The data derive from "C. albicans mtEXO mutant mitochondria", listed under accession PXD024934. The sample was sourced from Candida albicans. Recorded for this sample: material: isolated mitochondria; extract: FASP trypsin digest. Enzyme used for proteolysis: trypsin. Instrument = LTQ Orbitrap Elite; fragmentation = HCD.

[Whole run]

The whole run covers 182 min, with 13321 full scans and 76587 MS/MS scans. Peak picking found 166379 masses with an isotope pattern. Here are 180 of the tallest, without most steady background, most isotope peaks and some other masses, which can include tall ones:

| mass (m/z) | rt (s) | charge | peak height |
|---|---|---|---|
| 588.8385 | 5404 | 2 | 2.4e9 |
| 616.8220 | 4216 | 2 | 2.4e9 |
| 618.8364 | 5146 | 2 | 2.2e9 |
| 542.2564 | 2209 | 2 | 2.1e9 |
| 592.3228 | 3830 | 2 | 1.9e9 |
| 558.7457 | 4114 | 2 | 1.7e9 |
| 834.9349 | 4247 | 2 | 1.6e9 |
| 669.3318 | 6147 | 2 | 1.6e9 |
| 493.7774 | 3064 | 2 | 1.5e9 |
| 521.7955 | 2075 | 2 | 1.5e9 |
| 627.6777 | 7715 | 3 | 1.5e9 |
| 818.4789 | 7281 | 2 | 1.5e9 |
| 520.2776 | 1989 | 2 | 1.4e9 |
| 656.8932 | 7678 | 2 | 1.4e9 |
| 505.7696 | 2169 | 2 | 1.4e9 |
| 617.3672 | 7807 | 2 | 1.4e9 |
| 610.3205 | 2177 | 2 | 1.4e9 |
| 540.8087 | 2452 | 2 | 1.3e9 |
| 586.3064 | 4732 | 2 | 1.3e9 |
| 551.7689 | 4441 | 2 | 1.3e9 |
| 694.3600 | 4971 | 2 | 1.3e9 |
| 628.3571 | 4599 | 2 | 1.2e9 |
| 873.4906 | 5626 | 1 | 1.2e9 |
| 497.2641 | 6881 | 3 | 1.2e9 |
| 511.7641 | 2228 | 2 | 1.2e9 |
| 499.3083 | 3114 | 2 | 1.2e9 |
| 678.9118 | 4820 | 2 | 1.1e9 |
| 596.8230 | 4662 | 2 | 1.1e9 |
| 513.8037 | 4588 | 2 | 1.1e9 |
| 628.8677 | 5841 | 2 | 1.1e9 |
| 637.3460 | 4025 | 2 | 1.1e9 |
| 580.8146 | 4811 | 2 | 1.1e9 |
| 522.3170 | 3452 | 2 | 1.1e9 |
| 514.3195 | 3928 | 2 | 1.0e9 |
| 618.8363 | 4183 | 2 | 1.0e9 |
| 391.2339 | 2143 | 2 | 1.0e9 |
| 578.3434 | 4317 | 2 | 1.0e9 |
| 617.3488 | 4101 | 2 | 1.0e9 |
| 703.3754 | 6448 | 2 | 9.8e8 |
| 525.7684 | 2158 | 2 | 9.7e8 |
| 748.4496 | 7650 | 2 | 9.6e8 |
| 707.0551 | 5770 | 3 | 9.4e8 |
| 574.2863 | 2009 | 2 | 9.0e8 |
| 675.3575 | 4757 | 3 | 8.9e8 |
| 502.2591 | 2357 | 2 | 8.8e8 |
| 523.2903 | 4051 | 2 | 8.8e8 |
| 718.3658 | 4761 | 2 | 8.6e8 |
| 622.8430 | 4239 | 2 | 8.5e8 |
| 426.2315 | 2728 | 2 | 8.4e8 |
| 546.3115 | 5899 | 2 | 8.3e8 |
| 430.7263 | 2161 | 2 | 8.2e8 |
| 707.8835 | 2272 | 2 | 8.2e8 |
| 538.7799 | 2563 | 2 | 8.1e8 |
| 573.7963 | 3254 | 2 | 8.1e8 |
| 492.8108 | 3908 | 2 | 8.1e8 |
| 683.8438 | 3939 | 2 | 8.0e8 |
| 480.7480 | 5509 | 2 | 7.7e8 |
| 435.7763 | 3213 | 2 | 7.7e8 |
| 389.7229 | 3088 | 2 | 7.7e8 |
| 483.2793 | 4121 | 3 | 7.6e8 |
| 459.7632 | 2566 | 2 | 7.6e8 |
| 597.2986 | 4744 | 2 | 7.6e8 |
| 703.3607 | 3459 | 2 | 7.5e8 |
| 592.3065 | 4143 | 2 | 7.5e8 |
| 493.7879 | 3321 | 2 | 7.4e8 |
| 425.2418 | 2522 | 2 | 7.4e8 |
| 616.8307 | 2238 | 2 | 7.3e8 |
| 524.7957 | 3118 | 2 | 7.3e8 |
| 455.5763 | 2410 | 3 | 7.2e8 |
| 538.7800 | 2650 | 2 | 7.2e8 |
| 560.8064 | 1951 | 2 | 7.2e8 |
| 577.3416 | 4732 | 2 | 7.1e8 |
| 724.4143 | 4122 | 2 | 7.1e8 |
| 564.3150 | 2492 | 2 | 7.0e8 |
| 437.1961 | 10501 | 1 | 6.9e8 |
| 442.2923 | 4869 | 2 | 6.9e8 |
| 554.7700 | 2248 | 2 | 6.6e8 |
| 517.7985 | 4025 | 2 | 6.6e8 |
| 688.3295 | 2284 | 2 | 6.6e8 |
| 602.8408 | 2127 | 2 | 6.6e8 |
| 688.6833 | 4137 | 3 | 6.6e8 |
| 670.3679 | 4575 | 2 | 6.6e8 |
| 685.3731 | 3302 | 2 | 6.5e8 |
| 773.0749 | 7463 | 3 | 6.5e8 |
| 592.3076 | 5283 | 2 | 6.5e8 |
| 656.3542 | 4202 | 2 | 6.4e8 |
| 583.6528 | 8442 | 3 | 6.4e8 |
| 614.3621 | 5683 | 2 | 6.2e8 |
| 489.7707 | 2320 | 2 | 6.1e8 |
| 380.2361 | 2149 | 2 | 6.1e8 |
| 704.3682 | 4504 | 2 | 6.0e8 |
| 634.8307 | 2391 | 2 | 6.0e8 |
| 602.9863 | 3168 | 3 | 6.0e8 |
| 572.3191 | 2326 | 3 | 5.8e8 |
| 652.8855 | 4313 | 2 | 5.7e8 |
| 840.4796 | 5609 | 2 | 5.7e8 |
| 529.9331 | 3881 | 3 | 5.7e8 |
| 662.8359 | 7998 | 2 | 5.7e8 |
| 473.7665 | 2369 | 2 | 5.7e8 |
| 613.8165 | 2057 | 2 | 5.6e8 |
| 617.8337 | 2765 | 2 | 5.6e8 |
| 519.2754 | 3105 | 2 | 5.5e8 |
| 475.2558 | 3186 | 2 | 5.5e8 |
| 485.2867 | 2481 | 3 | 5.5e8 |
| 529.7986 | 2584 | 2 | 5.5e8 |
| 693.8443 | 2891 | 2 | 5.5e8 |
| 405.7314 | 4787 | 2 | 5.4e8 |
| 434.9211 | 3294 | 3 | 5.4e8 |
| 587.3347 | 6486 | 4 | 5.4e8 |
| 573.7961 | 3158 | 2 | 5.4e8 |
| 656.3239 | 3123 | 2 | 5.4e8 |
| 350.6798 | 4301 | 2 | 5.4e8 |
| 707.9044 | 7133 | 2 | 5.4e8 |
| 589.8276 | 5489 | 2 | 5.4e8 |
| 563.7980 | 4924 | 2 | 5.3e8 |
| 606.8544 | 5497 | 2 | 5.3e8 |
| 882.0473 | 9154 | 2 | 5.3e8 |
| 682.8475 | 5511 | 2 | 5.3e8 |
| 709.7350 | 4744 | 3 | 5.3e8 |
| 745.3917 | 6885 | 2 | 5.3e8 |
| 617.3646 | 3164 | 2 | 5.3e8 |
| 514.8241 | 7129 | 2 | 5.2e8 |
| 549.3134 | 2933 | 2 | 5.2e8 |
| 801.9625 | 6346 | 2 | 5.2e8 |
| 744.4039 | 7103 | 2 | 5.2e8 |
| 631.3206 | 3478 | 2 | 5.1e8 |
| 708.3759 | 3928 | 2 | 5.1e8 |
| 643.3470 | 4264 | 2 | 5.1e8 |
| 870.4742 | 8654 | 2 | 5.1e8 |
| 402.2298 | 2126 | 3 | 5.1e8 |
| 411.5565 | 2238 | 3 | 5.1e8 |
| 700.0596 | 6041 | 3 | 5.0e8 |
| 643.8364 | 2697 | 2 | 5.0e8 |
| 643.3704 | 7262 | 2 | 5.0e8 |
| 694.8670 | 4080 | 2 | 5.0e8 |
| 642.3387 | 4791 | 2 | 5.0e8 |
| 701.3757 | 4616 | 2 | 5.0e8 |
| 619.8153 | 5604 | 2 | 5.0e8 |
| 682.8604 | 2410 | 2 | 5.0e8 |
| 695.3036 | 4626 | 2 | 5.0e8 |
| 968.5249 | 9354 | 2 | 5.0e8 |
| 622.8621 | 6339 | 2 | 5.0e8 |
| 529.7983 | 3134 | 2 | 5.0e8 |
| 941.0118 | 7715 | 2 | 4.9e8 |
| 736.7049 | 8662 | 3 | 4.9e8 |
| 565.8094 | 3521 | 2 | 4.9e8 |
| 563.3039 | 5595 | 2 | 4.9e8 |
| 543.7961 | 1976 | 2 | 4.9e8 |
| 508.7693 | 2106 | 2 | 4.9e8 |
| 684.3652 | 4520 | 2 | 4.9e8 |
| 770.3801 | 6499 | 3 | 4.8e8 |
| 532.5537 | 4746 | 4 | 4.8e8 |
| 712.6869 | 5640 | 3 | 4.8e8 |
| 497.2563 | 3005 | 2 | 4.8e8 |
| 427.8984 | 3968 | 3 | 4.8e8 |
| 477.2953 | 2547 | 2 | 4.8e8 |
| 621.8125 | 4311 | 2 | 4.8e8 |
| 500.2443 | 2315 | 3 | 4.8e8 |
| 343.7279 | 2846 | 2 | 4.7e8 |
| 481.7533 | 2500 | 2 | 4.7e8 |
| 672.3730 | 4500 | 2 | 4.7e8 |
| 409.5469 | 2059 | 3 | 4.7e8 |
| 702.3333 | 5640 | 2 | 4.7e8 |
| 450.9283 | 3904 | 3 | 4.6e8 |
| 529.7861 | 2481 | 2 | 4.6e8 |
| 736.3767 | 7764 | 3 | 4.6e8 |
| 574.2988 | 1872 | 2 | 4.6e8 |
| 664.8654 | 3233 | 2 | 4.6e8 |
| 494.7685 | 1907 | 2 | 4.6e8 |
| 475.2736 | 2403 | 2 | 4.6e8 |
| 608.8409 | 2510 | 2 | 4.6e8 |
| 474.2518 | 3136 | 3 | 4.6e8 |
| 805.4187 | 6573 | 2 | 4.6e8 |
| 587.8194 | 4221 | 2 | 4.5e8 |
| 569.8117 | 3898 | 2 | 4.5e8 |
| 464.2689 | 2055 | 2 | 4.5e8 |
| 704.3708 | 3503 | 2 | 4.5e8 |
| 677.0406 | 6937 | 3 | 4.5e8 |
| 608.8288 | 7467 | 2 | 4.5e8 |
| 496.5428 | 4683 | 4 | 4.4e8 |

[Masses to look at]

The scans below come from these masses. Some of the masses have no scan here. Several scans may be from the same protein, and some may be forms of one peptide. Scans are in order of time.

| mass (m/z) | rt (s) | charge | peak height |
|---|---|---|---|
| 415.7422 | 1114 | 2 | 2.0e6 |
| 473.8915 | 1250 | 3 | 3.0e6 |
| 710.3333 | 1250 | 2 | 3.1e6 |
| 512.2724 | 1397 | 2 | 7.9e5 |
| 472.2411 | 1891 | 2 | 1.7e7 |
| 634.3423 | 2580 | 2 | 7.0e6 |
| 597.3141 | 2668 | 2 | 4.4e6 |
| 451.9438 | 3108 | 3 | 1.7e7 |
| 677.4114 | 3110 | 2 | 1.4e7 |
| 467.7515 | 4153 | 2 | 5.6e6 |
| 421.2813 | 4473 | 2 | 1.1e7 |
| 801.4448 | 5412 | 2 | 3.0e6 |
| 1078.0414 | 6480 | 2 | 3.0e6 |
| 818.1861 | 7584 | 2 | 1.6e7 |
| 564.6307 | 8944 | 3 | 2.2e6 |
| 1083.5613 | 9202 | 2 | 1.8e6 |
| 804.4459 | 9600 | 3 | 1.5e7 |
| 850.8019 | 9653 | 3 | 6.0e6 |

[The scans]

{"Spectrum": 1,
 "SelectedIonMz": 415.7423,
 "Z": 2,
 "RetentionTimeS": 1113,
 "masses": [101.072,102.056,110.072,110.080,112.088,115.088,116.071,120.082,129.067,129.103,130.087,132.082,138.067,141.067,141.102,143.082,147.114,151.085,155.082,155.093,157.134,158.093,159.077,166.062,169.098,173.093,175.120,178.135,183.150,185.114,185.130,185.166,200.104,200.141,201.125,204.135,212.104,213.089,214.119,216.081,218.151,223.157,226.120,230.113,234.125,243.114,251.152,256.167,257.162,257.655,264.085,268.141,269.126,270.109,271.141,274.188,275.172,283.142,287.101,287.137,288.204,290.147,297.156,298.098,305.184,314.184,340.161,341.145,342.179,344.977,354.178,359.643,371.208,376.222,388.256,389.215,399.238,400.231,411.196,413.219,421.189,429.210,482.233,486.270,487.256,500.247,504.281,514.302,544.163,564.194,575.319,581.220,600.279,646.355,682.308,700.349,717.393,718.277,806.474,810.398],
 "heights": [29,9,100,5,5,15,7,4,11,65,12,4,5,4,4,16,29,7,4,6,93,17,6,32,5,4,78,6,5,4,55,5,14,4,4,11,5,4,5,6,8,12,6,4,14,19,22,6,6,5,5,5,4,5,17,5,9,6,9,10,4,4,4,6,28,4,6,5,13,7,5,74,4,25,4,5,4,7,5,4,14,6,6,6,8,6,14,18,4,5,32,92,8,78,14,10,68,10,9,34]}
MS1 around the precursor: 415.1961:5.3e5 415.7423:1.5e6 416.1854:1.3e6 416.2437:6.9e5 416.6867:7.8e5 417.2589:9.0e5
Identified fragments: 101.072 [imm Q] | 129.103 [y1-H2O] | 130.087 [y1-NH3] | 147.114 [y1] | 157.134 [a2] | 185.130 [b2] | 200.141 [y2-H2O] | 201.125 [y2-NH3] | 212.104 [int(ASA-H2O)] | 214.119 [int(AAA)] | 218.151 [y2] | 230.113 [int(ASA)] | 256.167 [b3] | 269.126 [int(QAS-H2O)] | 271.141 [int(AAQ)] | 287.137 [int(QAS)] | 305.184 [y3] | 342.179 [int(AAAQ)] | 376.222 [y4] | 486.270 [y5-H2O] | 487.256 [y5-NH3] | 504.281 [y5] | 575.319 [y6] | 646.355 [y7] | 717.393 [y8]
Best hit: IAAAQASAK
How sure: 0.99

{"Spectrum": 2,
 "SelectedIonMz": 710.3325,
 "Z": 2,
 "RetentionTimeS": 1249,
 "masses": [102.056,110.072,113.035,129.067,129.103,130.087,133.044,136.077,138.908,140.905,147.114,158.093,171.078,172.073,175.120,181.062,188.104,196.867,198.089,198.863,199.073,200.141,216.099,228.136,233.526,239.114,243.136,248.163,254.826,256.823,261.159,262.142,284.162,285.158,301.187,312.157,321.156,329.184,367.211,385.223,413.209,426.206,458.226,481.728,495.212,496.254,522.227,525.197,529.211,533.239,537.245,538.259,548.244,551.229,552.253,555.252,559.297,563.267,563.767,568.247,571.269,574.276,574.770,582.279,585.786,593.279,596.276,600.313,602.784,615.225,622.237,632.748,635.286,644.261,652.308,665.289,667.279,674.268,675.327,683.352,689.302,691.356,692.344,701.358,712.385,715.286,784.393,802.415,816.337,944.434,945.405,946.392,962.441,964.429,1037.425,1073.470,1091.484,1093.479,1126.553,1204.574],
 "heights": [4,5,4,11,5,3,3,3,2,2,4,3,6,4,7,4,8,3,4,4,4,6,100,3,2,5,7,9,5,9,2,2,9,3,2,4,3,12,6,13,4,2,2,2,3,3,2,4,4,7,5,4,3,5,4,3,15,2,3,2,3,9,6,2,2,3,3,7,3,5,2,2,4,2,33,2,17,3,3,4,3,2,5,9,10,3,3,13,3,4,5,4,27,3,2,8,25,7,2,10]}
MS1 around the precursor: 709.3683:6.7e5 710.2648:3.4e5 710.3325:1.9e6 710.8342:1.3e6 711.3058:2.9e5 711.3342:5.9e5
Identified fragments: 102.056 [imm E] | 110.072 [imm H] | 129.103 [y1-H2O] | 130.087 [y1-NH3] | 133.044 [imm C(cam)] | 147.114 [y1] | 188.104 [a2] | 198.089 [b2-H2O] | 199.073 [b2-NH3] | 200.141 [int(NI-CO)] | 216.099 [b2] | 228.136 [int(NI)] | 239.114 [int(HT)] | 243.136 [int(IE)] | 248.163 [y2] | 301.187 [a3] | 312.157 [b3-NH3] | 329.184 [b3] | 367.211 [y3-H2O] | 385.223 [y3] | 458.226 [b4] | 481.728 [y8 2+] | 496.254 [y4-NH3] | 537.245 [y9-H2O 2+] | 600.313 [y5] | 602.784 [y10 2+] | 683.352 [y6-H2O] | 701.358 [y6] | 784.393 [y7-H2O] | 802.415 [y7] | 944.434 [y8-H2O] | 945.405 [y8-NH3] | 962.441 [y8] | 1073.470 [y9-H2O] | 1091.484 [y9] | 1204.574 [y10]
Best hit: TNIEC(cam)TTSQHTK
How sure: 0.99

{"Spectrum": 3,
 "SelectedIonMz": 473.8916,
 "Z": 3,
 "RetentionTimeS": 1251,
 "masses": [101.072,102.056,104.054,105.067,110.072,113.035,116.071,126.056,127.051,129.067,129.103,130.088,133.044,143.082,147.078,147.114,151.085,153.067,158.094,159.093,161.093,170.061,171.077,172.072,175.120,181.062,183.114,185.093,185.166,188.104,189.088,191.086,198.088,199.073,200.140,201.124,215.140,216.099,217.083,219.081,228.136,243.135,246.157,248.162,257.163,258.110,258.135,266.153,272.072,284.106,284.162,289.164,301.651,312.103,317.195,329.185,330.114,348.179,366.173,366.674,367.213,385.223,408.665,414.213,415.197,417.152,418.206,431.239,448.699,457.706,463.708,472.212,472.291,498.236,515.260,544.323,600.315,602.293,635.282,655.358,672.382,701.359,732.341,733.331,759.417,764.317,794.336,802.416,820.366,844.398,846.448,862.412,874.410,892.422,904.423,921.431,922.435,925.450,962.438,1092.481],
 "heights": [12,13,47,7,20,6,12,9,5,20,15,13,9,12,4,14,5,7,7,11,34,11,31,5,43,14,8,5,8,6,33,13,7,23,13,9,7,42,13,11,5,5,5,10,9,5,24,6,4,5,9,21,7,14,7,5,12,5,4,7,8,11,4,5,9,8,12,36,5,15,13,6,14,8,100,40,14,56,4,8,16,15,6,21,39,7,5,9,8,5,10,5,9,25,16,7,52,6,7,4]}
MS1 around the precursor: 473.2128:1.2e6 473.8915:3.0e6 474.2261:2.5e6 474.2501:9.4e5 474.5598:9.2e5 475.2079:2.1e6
Same neutral mass as scan 2, at another charge and at about the same time. Shared peaks include scan 2's b3, y1, y2, y3, y5, y6, y7 and y8.
Identified fragments: 101.072 [imm Q] | 102.056 [imm E] | 110.072 [imm H] | 116.071 [y2-NH3 2+] | 129.103 [y1-H2O] | 130.088 [y1-NH3] | 133.044 [imm C(cam)] | 147.114 [y1] | 188.104 [a2] | 198.088 [b2-H2O] | 199.073 [b2-NH3] | 216.099 [b2] | 248.162 [y2] | 329.185 [b3] | 367.213 [y3-H2O] | 385.223 [y3] | 600.315 [y5] | 701.359 [y6] | 802.416 [y7] | 820.366 [b7] | 962.438 [y8]
Best hit: TNIEC(cam)TTSQHTK
How sure: 0.99
Likely interfering peptide: TSSQLNAAR (2+, m/z 474.25): 175.120 [y1] | 189.088 [b2] | 246.157 [y2] | 317.195 [y3] | 431.239 [y4] | 544.323 [y5] | 672.382 [y6] | 759.417 [y7] | 846.448 [y8]

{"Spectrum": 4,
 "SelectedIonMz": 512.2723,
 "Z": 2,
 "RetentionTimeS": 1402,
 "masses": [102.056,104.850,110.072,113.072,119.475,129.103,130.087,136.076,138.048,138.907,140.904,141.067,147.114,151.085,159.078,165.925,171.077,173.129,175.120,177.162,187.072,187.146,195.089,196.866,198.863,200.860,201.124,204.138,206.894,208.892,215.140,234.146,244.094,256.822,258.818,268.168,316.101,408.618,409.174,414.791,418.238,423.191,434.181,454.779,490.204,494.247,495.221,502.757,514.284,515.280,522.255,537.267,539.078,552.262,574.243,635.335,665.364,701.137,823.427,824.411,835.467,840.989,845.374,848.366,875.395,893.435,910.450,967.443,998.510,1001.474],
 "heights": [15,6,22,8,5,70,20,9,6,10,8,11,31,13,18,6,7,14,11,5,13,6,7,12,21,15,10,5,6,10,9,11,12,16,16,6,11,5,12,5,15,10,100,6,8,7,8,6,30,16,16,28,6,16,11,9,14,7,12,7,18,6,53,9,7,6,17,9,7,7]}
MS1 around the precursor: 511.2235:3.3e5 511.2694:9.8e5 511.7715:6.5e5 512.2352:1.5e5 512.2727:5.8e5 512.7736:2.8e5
Identified fragments: 129.103 [y1-H2O] | 130.087 [y1-NH3] | 147.114 [y1] | 173.129 [a2] | 201.124 [b2] | 234.146 [y2] | 522.255 [y5] | 635.335 [y6] | 823.427 [y8] | 893.435 [y9-NH3] | 910.450 [y9]
Best hit: LSSTISNSSK
How sure: 0.90

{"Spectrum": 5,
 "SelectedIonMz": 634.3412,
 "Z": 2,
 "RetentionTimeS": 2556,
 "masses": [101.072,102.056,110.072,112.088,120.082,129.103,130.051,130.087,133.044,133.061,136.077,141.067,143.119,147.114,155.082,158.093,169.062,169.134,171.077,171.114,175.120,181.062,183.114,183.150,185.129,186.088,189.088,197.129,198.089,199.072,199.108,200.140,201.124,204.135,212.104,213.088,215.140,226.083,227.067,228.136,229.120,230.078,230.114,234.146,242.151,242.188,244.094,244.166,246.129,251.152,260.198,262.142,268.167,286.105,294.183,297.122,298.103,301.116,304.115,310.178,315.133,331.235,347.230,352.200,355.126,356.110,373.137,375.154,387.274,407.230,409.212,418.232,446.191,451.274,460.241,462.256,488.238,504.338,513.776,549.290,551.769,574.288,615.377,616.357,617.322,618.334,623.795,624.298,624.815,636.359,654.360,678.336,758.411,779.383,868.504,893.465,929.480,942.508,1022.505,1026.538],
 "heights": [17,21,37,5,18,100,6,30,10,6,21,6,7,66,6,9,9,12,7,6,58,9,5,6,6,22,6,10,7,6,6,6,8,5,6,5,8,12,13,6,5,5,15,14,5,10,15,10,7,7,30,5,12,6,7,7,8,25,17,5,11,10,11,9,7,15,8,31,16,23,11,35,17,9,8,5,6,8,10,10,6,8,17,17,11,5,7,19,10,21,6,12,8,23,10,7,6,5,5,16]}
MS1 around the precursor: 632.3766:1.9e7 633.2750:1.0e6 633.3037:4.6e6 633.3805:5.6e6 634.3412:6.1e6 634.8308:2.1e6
Identified fragments: 110.072 [imm H] | 129.103 [y1-H2O] | 130.087 [y1-NH3] | 147.114 [y1] | 158.093 [a2] | 169.062 [b2-NH3] | 186.088 [b2] | 234.146 [y2] | 301.116 [b3] | 352.200 [int(TIH)] | 418.232 [y4] | 654.360 [y6]
Best hit: ANDVTIHVPSSK
How sure: 0.99
Likely interfering peptide: QDELTESDSIK (2+, m/z 632.80): 244.094 [b2] | 260.198 [y2] | 347.230 [y3] | 373.137 [b3] | 462.256 [y4] | 549.290 [y5] | 678.336 [y6] | 779.383 [y7]

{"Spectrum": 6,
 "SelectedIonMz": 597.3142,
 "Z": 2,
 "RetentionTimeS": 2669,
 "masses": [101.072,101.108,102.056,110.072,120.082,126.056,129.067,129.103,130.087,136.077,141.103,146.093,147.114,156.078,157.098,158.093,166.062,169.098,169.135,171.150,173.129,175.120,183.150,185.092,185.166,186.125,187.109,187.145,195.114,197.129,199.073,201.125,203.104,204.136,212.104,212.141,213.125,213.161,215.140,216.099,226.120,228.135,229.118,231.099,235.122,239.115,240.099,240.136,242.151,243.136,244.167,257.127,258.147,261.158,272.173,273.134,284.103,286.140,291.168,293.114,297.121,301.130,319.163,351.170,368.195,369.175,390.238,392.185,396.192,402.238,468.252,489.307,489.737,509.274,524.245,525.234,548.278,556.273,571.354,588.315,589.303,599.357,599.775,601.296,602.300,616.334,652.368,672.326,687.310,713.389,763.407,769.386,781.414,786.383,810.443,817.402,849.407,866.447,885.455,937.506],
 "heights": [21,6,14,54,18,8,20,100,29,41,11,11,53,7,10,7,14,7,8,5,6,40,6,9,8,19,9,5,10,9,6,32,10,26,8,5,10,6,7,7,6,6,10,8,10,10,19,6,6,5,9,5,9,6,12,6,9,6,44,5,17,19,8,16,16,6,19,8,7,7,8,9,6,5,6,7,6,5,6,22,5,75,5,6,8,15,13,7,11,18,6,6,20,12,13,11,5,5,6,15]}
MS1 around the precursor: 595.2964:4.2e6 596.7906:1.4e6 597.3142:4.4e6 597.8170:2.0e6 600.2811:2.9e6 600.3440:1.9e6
Identified fragments: 101.072 [a1] | 101.108 [imm K] | 102.056 [imm E] | 129.103 [y1-H2O] | 130.087 [y1-NH3] | 136.077 [imm Y] | 147.114 [y1] | 186.125 [y2-H2O] | 187.109 [y2-NH3] | 204.136 [y2] | 239.115 [b2-H2O] | 240.099 [b2-NH3] | 257.127 [b2] | 286.140 [int(GVE)] | 291.168 [y3] | 297.121 [b3-NH3] | 390.238 [y4] | 392.185 [int(VEY)] | 396.192 [b4-NH3] | 489.307 [y5] | 524.245 [b5-H2O] | 525.234 [b5-NH3] | 588.315 [parent-H2O 2+] | 652.368 [y6] | 687.310 [b6-H2O] | 763.407 [y7-H2O] | 781.414 [y7] | 786.383 [b7-H2O] | 885.455 [b8-H2O] | 937.506 [y9]
Best hit: QQGVEYVVSGK
How sure: 0.99
Likely interfering peptide: APTASQLQSPPPPPSSTK (3+, m/z 597.65): 169.098 [b2] | 556.273 [b6] | 616.334 [y6] | 713.389 [y7] | 810.443 [y8]

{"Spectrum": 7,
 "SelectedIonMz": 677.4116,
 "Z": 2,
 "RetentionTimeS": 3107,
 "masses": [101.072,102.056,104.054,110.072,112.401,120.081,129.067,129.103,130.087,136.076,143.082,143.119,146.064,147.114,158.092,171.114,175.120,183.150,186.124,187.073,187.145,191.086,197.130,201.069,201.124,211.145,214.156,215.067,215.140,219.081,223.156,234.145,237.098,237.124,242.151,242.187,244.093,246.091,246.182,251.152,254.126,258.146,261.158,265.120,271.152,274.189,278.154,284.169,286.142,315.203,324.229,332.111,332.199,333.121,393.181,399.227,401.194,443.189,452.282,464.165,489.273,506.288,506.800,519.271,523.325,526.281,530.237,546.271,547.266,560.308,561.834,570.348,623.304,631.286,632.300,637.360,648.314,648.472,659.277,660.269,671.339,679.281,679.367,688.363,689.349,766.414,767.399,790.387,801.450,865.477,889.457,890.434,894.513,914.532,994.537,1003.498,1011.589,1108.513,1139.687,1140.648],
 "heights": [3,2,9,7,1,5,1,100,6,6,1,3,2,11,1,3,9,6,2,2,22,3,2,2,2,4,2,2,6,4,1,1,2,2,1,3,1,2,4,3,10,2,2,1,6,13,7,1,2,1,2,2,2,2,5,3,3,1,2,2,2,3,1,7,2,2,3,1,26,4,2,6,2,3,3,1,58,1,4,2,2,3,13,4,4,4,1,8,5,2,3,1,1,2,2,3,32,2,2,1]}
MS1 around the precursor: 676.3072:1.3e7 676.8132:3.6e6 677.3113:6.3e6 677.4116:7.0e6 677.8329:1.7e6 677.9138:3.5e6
Identified fragments: 101.072 [imm Q] | 102.056 [imm E] | 129.103 [y1-H2O] | 130.087 [y1-NH3] | 147.114 [y1] | 187.145 [a2] | 197.130 [b2-H2O] | 215.140 [b2] | 246.182 [y2] | 324.229 [int(PII)] | 443.189 [int(QANE)] | 489.273 [y4] | 523.325 [int(PIIQA)] | 560.308 [y5] | 561.834 [y10-NH3 2+] | 570.348 [y10 2+] | 671.339 [y6-NH3] | 688.363 [y6] | 801.450 [y7] | 914.532 [y8] | 1011.589 [y9] | 1139.687 [y10]
Best hit: TLKPIIQANEVK
How sure: 0.99

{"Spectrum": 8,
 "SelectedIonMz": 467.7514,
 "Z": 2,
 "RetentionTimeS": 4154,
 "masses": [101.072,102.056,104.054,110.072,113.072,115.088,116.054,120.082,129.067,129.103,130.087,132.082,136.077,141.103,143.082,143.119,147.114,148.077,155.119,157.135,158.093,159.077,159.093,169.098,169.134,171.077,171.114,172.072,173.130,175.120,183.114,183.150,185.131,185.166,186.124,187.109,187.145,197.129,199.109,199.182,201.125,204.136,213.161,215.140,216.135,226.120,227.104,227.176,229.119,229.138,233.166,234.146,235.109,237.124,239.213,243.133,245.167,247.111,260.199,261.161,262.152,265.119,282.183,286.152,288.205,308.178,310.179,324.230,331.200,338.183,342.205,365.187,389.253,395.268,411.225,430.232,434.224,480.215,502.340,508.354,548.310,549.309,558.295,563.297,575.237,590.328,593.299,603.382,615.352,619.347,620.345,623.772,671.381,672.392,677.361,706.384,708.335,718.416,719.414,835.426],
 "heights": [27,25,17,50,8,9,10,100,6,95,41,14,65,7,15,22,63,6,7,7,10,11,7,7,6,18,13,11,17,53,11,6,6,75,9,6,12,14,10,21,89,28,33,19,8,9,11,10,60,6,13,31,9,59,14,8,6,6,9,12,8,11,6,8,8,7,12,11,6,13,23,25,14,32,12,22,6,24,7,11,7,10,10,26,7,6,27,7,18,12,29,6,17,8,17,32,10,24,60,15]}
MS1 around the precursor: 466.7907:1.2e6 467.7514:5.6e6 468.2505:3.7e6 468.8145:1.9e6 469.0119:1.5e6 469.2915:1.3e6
Identified fragments: 102.056 [imm E] | 104.054 [imm M] | 129.103 [y1-H2O] | 130.087 [y1-NH3] | 147.114 [y1] | 201.125 [a2] | 216.135 [y2-H2O] | 229.119 [b2] | 234.146 [y2] | 342.205 [b3] | 365.187 [y3] | 480.215 [y4] | 593.299 [y5] | 706.384 [y6] | 835.426 [y7]
Best hit: VEILDMSK
How sure: 0.99

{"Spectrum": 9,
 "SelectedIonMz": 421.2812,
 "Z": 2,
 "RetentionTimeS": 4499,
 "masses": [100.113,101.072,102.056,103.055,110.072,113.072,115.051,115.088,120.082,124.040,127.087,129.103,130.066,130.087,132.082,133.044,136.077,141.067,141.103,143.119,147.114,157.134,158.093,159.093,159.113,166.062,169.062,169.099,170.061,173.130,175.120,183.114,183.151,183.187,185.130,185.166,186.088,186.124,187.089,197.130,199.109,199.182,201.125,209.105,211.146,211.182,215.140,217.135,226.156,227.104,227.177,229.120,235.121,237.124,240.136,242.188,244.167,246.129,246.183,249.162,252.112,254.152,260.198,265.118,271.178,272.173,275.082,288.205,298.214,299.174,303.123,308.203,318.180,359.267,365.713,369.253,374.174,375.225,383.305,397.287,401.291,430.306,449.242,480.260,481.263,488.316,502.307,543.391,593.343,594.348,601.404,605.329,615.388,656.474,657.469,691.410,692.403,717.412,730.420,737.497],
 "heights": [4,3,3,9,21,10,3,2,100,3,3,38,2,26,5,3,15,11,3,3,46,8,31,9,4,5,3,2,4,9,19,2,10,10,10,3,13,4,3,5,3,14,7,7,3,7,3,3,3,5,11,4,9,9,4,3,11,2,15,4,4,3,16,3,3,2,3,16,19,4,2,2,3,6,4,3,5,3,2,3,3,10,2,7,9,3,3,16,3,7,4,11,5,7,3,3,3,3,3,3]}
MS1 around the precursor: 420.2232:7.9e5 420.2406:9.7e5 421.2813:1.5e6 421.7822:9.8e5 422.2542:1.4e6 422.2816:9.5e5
Identified fragments: 129.103 [y1-H2O] | 130.087 [y1-NH3] | 147.114 [y1] | 158.093 [a2] | 169.062 [b2-NH3] | 186.088 [b2] | 246.183 [y2] | 271.178 [a3] | 298.214 [int(AIL)] | 299.174 [b3] | 359.267 [y3] | 369.253 [int(AILA)] | 430.306 [y4] | 543.391 [y5] | 656.474 [y6]
Best hit: NAILAIVK
How sure: 0.99

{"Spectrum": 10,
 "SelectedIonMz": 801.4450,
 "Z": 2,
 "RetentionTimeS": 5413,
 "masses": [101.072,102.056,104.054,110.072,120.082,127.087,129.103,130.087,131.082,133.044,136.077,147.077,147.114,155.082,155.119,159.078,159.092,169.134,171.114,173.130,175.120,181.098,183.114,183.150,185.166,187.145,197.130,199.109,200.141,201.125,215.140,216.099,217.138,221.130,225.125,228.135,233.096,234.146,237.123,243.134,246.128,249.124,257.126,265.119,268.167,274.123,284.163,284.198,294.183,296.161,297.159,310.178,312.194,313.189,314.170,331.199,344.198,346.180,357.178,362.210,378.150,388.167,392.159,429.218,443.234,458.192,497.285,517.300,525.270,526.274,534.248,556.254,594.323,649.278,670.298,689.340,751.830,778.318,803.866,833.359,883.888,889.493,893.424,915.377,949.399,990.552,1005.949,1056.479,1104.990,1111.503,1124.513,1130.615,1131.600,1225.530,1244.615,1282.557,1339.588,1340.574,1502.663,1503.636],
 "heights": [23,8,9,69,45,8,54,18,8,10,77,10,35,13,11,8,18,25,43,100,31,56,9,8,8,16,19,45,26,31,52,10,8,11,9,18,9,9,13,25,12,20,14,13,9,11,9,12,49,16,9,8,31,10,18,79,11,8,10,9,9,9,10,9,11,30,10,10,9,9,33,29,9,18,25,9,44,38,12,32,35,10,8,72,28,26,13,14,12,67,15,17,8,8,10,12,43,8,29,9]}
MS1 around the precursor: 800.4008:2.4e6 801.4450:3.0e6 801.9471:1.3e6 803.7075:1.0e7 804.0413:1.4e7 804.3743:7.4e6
Identified fragments: 102.056 [a1] | 129.103 [y1-H2O] | 130.087 [y1-NH3] | 147.114 [y1] | 215.140 [a2] | 225.125 [b2-H2O] | 234.146 [y2] | 243.134 [b2] | 296.161 [b3-H2O] | 313.189 [y3-H2O] | 314.170 [b3] | 331.199 [y3] | 517.300 [y5] | 594.323 [b6-H2O] | 889.493 [y9] | 990.552 [y10]
Best hit: ELAANLTSATLSVPSK
How sure: 0.99

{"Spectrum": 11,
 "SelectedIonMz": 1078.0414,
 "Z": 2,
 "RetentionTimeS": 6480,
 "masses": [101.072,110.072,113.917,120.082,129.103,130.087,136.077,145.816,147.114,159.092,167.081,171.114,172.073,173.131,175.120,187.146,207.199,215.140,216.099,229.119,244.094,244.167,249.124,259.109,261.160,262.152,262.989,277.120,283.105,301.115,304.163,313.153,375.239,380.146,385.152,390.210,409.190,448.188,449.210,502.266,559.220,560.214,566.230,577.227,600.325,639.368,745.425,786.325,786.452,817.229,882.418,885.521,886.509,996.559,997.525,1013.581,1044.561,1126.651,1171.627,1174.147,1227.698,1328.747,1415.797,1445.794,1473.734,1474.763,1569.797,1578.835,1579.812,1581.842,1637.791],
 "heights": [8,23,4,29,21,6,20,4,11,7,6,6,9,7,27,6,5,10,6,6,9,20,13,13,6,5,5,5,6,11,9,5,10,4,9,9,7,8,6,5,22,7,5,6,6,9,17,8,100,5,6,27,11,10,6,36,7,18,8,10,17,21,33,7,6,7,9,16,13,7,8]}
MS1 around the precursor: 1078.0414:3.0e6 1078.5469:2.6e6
Identified fragments: 101.072 [imm Q] | 120.082 [imm F] | 136.077 [imm Y] | 172.073 [int(GN)] | 175.120 [y1] | 187.146 [int(TI-CO)] | 215.140 [int(TI)] | 216.099 [int(SQ)] | 244.094 [int(NE)] | 249.124 [a2] | 259.109 [b2-H2O] | 262.152 [y2] | 277.120 [b2] | 283.105 [int(GNE-H2O)] | 301.115 [int(GNE)] | 313.153 [int(PSQ)] | 375.239 [y3] | 380.146 [int(EYS)] | 448.188 [b4] | 559.220 [b5-H2O] | 577.227 [b5] | 786.452 [y7] | 885.521 [y8] | 996.559 [y9-NH3] | 1013.581 [y9] | 1126.651 [y10] | 1227.698 [y11] | 1328.747 [y12] | 1415.797 [y13] | 1578.835 [y14]
Best hit: EFGNEYSTTIQVPSQVLSR
How sure: 0.99

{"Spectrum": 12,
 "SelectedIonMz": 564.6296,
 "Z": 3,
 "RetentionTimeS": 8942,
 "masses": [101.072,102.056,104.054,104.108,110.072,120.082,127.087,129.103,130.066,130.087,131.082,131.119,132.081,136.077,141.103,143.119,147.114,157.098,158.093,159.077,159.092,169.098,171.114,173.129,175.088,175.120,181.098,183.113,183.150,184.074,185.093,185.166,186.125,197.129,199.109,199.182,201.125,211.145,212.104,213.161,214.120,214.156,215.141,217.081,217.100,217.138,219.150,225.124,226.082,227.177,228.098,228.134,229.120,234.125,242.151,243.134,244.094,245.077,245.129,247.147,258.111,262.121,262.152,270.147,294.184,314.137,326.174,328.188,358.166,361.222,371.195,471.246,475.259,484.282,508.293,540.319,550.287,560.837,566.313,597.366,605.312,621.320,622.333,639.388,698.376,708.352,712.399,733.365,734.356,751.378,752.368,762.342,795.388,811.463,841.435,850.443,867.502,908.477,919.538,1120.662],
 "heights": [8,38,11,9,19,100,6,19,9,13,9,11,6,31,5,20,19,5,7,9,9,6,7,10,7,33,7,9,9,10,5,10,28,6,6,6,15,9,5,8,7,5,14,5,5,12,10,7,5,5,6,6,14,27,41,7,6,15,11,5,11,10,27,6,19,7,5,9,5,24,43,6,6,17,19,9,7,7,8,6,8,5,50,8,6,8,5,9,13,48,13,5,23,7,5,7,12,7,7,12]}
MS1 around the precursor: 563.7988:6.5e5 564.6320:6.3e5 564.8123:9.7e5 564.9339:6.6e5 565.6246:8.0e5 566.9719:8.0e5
Identified fragments: 101.072 [imm Q] | 102.056 [imm E] | 120.082 [imm F] | 158.093 [y1-NH3] | 175.120 [y1] | 214.156 [a2] | 225.124 [b2-NH3] | 242.151 [b2] | 245.129 [y2-NH3] | 262.152 [y2] | 358.166 [int(IDE)] | 361.222 [y3] | 371.195 [b3] | 471.246 [int(EIID)] | 484.282 [b4] | 508.293 [y4] | 597.366 [b5] | 605.312 [y5-NH3] | 622.333 [y5] | 712.399 [b6] | 733.365 [y6-H2O] | 734.356 [y6-NH3] | 751.378 [y6] | 841.435 [b7] | 850.443 [y7]
Best hit: IQEIIDEVENFVSR isolated at M+1
How sure: 0.99

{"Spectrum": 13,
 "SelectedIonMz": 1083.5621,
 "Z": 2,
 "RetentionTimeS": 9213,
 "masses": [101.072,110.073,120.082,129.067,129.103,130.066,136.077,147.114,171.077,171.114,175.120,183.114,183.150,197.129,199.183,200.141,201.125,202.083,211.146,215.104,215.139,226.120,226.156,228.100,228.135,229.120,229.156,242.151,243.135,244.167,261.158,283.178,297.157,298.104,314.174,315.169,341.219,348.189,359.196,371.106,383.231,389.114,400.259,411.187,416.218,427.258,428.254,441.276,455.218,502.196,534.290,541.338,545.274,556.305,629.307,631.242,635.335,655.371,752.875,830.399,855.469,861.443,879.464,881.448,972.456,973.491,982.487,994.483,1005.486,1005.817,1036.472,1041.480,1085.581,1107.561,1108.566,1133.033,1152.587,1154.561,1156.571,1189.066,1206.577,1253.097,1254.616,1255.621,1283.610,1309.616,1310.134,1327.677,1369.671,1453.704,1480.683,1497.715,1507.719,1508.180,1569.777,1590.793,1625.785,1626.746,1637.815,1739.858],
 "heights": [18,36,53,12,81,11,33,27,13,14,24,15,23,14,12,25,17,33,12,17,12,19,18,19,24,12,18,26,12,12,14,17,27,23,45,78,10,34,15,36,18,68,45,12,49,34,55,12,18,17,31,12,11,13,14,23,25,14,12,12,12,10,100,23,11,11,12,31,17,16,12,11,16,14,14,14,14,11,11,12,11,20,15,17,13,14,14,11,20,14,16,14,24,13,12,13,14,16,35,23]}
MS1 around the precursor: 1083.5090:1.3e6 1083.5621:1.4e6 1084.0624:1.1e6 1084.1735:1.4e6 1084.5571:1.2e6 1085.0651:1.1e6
Identified fragments: 101.072 [imm Q] | 120.082 [imm F] | 129.103 [y1-H2O] | 147.114 [y1] | 183.114 [b2-H2O] | 201.125 [b2] | 261.158 [y2] | 297.157 [b3-H2O] | 315.169 [b3] | 341.219 [int(NIL)] | 348.189 [y3] | 400.259 [a4] | 428.254 [b4] | 534.290 [y5] | 541.338 [b5] | 635.335 [y6] | 861.443 [y8-H2O] | 879.464 [y8] | 994.483 [y9] | 1107.561 [y10] | 1108.566 [y10 isotope] | 1369.671 [y12] | 1480.683 [y13-NH3] | 1497.715 [y13] | 1625.785 [y14]
Best hit: ISNILQQDFLDPFTSVSNK
How sure: 0.99

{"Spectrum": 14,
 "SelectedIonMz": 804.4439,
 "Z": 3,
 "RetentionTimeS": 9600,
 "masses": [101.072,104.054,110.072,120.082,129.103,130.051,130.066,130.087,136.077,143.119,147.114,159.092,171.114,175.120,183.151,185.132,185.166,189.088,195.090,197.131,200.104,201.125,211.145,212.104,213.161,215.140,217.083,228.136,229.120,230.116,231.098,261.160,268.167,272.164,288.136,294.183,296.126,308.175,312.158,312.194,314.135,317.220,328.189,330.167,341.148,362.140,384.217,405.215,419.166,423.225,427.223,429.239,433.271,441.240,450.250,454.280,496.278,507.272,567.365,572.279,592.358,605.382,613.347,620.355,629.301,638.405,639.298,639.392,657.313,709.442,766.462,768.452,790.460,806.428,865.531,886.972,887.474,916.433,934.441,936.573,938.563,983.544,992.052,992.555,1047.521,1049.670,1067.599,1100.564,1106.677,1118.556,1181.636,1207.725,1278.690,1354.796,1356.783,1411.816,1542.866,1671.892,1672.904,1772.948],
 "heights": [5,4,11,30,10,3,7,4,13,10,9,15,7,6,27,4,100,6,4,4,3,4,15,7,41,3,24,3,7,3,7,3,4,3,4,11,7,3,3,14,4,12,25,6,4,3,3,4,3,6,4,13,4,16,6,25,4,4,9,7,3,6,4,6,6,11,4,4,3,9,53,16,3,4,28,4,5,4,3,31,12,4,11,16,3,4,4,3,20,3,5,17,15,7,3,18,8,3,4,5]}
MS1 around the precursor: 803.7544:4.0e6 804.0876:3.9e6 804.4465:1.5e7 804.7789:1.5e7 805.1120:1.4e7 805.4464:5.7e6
Identified fragments: 104.054 [imm M] | 110.072 [imm H] | 120.082 [imm F] | 129.103 [y1-H2O] | 130.087 [y1-NH3] | 143.119 [int(GL-CO)] | 147.114 [y1] | 171.114 [int(GL)] | 183.151 [int(PI-CO)] | 185.166 [a2] | 189.088 [int(DT-CO)] | 195.090 [int(HG)] | 197.131 [int(IT-H2O)] | 200.104 [int(GAA)] | 201.125 [int(ID-CO)] | 211.145 [int(PI)] | 213.161 [b2] | 215.140 [int(IT)] | 217.083 [int(DT)] | 228.136 [int(AVG)] | 229.120 [int(ID)] | 231.098 [int(TE)] | 272.164 [int(TGL)] | 294.183 [int(TPI-H2O)] | 296.126 [int(DTP-H2O)] | 308.175 [int(LHG)] | 312.158 [int(IDT-H2O)] | 312.194 [int(TPI)] | 314.135 [int(DTP)] | 317.220 [y3] | 328.189 [b3] | 330.167 [int(IDT)] | 362.140 [int(TEM)] | 419.166 [int(TEMG)] | 427.223 [int(IDTP)] | 429.239 [b4] | 433.271 [y9 2+] | 441.240 [int(PITE)] | 454.280 [y4] | 567.365 [y5] | 572.279 [int(PITEM)] | 629.301 [int(PITEMG)] | 638.405 [y6] | 709.442 [y7] | 766.462 [y8] | 865.531 [y9] | 886.972 [y18 2+] | 887.474 [y18 2+ isotope] | 936.573 [y10] | 983.544 [y20-NH3 2+] | 992.052 [y20 2+] | 992.555 [y20 2+ isotope] | 1106.677 [y12] | 1207.725 [y13] | 1354.796 [y14] | 1411.816 [y15] | 1542.866 [y16] | 1671.892 [y17] | 1672.904 [y17 isotope] | 1772.948 [y18]
Best hit: VIDTPITEMGFTGLAVGAALHGLK
How sure: 0.90

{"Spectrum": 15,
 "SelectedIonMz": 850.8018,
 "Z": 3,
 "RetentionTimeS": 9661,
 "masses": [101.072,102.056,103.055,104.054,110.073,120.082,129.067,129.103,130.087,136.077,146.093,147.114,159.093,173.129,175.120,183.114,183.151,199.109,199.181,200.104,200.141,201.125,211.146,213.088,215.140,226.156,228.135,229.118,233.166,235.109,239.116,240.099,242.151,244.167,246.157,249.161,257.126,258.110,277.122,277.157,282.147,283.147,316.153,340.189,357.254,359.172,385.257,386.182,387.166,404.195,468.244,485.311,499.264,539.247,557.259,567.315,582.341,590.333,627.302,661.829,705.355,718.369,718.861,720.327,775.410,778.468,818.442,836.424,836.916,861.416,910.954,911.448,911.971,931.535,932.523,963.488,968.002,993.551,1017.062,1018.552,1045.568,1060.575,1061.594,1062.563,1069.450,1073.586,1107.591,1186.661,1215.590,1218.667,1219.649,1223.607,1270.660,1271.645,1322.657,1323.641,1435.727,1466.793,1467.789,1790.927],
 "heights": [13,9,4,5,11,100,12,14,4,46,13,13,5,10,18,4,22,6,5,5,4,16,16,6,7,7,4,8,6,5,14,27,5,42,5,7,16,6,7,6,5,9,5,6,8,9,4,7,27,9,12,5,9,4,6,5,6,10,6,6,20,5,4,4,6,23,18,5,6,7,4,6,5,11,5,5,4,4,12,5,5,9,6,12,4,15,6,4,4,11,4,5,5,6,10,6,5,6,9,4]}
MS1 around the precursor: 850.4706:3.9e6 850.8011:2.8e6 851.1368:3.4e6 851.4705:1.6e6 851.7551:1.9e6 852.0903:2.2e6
Identified fragments: 101.072 [a1] | 102.056 [imm E] | 110.073 [imm H] | 120.082 [imm F] | 129.103 [y1-H2O] | 130.087 [y1-NH3] | 147.114 [y1] | 226.156 [y2-H2O] | 239.116 [b2-H2O] | 240.099 [b2-NH3] | 244.167 [y2] | 257.126 [b2] | 340.189 [int(PIE)] | 357.254 [y3] | 386.182 [b3-H2O] | 387.166 [b3-NH3] | 404.195 [b3] | 468.244 [int(PIEQ)] | 485.311 [y4] | 499.264 [b4-H2O] | 567.315 [int(PIEQV)] | 861.416 [b14-H2O 2+] | 910.954 [b15-H2O 2+] | 911.448 [b15-NH3 2+] | 1017.062 [y17 2+]
Best hit: QQFLPIEQVFEEHNVLIQLPK isolated at M+1
How sure: 0.90

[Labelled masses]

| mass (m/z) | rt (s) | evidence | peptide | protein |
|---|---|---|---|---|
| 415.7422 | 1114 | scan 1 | IAAAQASAK | K Homology domain-containing protein (A0A1D8PF90) |
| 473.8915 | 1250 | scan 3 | TNIEC(cam)TTSQHTK | K Homology domain-containing protein (A0A1D8PF90) |
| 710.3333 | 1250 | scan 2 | TNIEC(cam)TTSQHTK | K Homology domain-containing protein (A0A1D8PF90) |
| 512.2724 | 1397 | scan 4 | LSSTISNSSK | COG4 |
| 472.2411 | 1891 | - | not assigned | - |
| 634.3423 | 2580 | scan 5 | ANDVTIHVPSSK | K Homology domain-containing protein (A0A1D8PF90) |
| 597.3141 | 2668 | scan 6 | QQGVEYVVSGK | K Homology domain-containing protein (A0A1D8PF90) |
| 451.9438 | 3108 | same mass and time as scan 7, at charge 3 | TLKPIIQANEVK | K Homology domain-containing protein (A0A1D8PF90) |
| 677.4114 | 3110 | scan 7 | TLKPIIQANEVK | K Homology domain-containing protein (A0A1D8PF90) |
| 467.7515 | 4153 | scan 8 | VEILDMSK | K Homology domain-containing protein (A0A1D8PF90) |
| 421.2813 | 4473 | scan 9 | NAILAIVK | K Homology domain-containing protein (A0A1D8PF90) |
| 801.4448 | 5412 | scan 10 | ELAANLTSATLSVPSK | K Homology domain-containing protein (A0A1D8PF90) |
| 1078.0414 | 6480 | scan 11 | EFGNEYSTTIQVPSQVLSR | K Homology domain-containing protein (A0A1D8PF90) |
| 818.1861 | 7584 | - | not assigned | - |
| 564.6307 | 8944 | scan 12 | IQEIIDEVENFVSR isolated at M+1 | K Homology domain-containing protein (A0A1D8PF90) |
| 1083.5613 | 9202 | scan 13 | ISNILQQDFLDPFTSVSNK | COG4 |
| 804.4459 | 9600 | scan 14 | VIDTPITEMGFTGLAVGAALHGLK | - |
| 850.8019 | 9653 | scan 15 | QQFLPIEQVFEEHNVLIQLPK isolated at M+1 | K Homology domain-containing protein (A0A1D8PF90) |

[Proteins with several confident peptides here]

- Scans 1, 2, 3, 5, 6, 7, 8, 9, 10, 11, 12 and 15: 11 peptides of K Homology domain-containing protein (CAALFM_C111860WA, A0A1D8PF90). These scans cover residues 143-154, 203-214, 262-269, 356-376, 391-399, 407-414, 442-453, 517-527, 566-581, 643-661 and 872-885 of its 1220 residues.
- Scans 4 and 13: 2 peptides of Conserved oligomeric Golgi complex subunit 4 (COG4, Q59T37). These scans cover residues 87-96 and 673-691 of its 889 residues.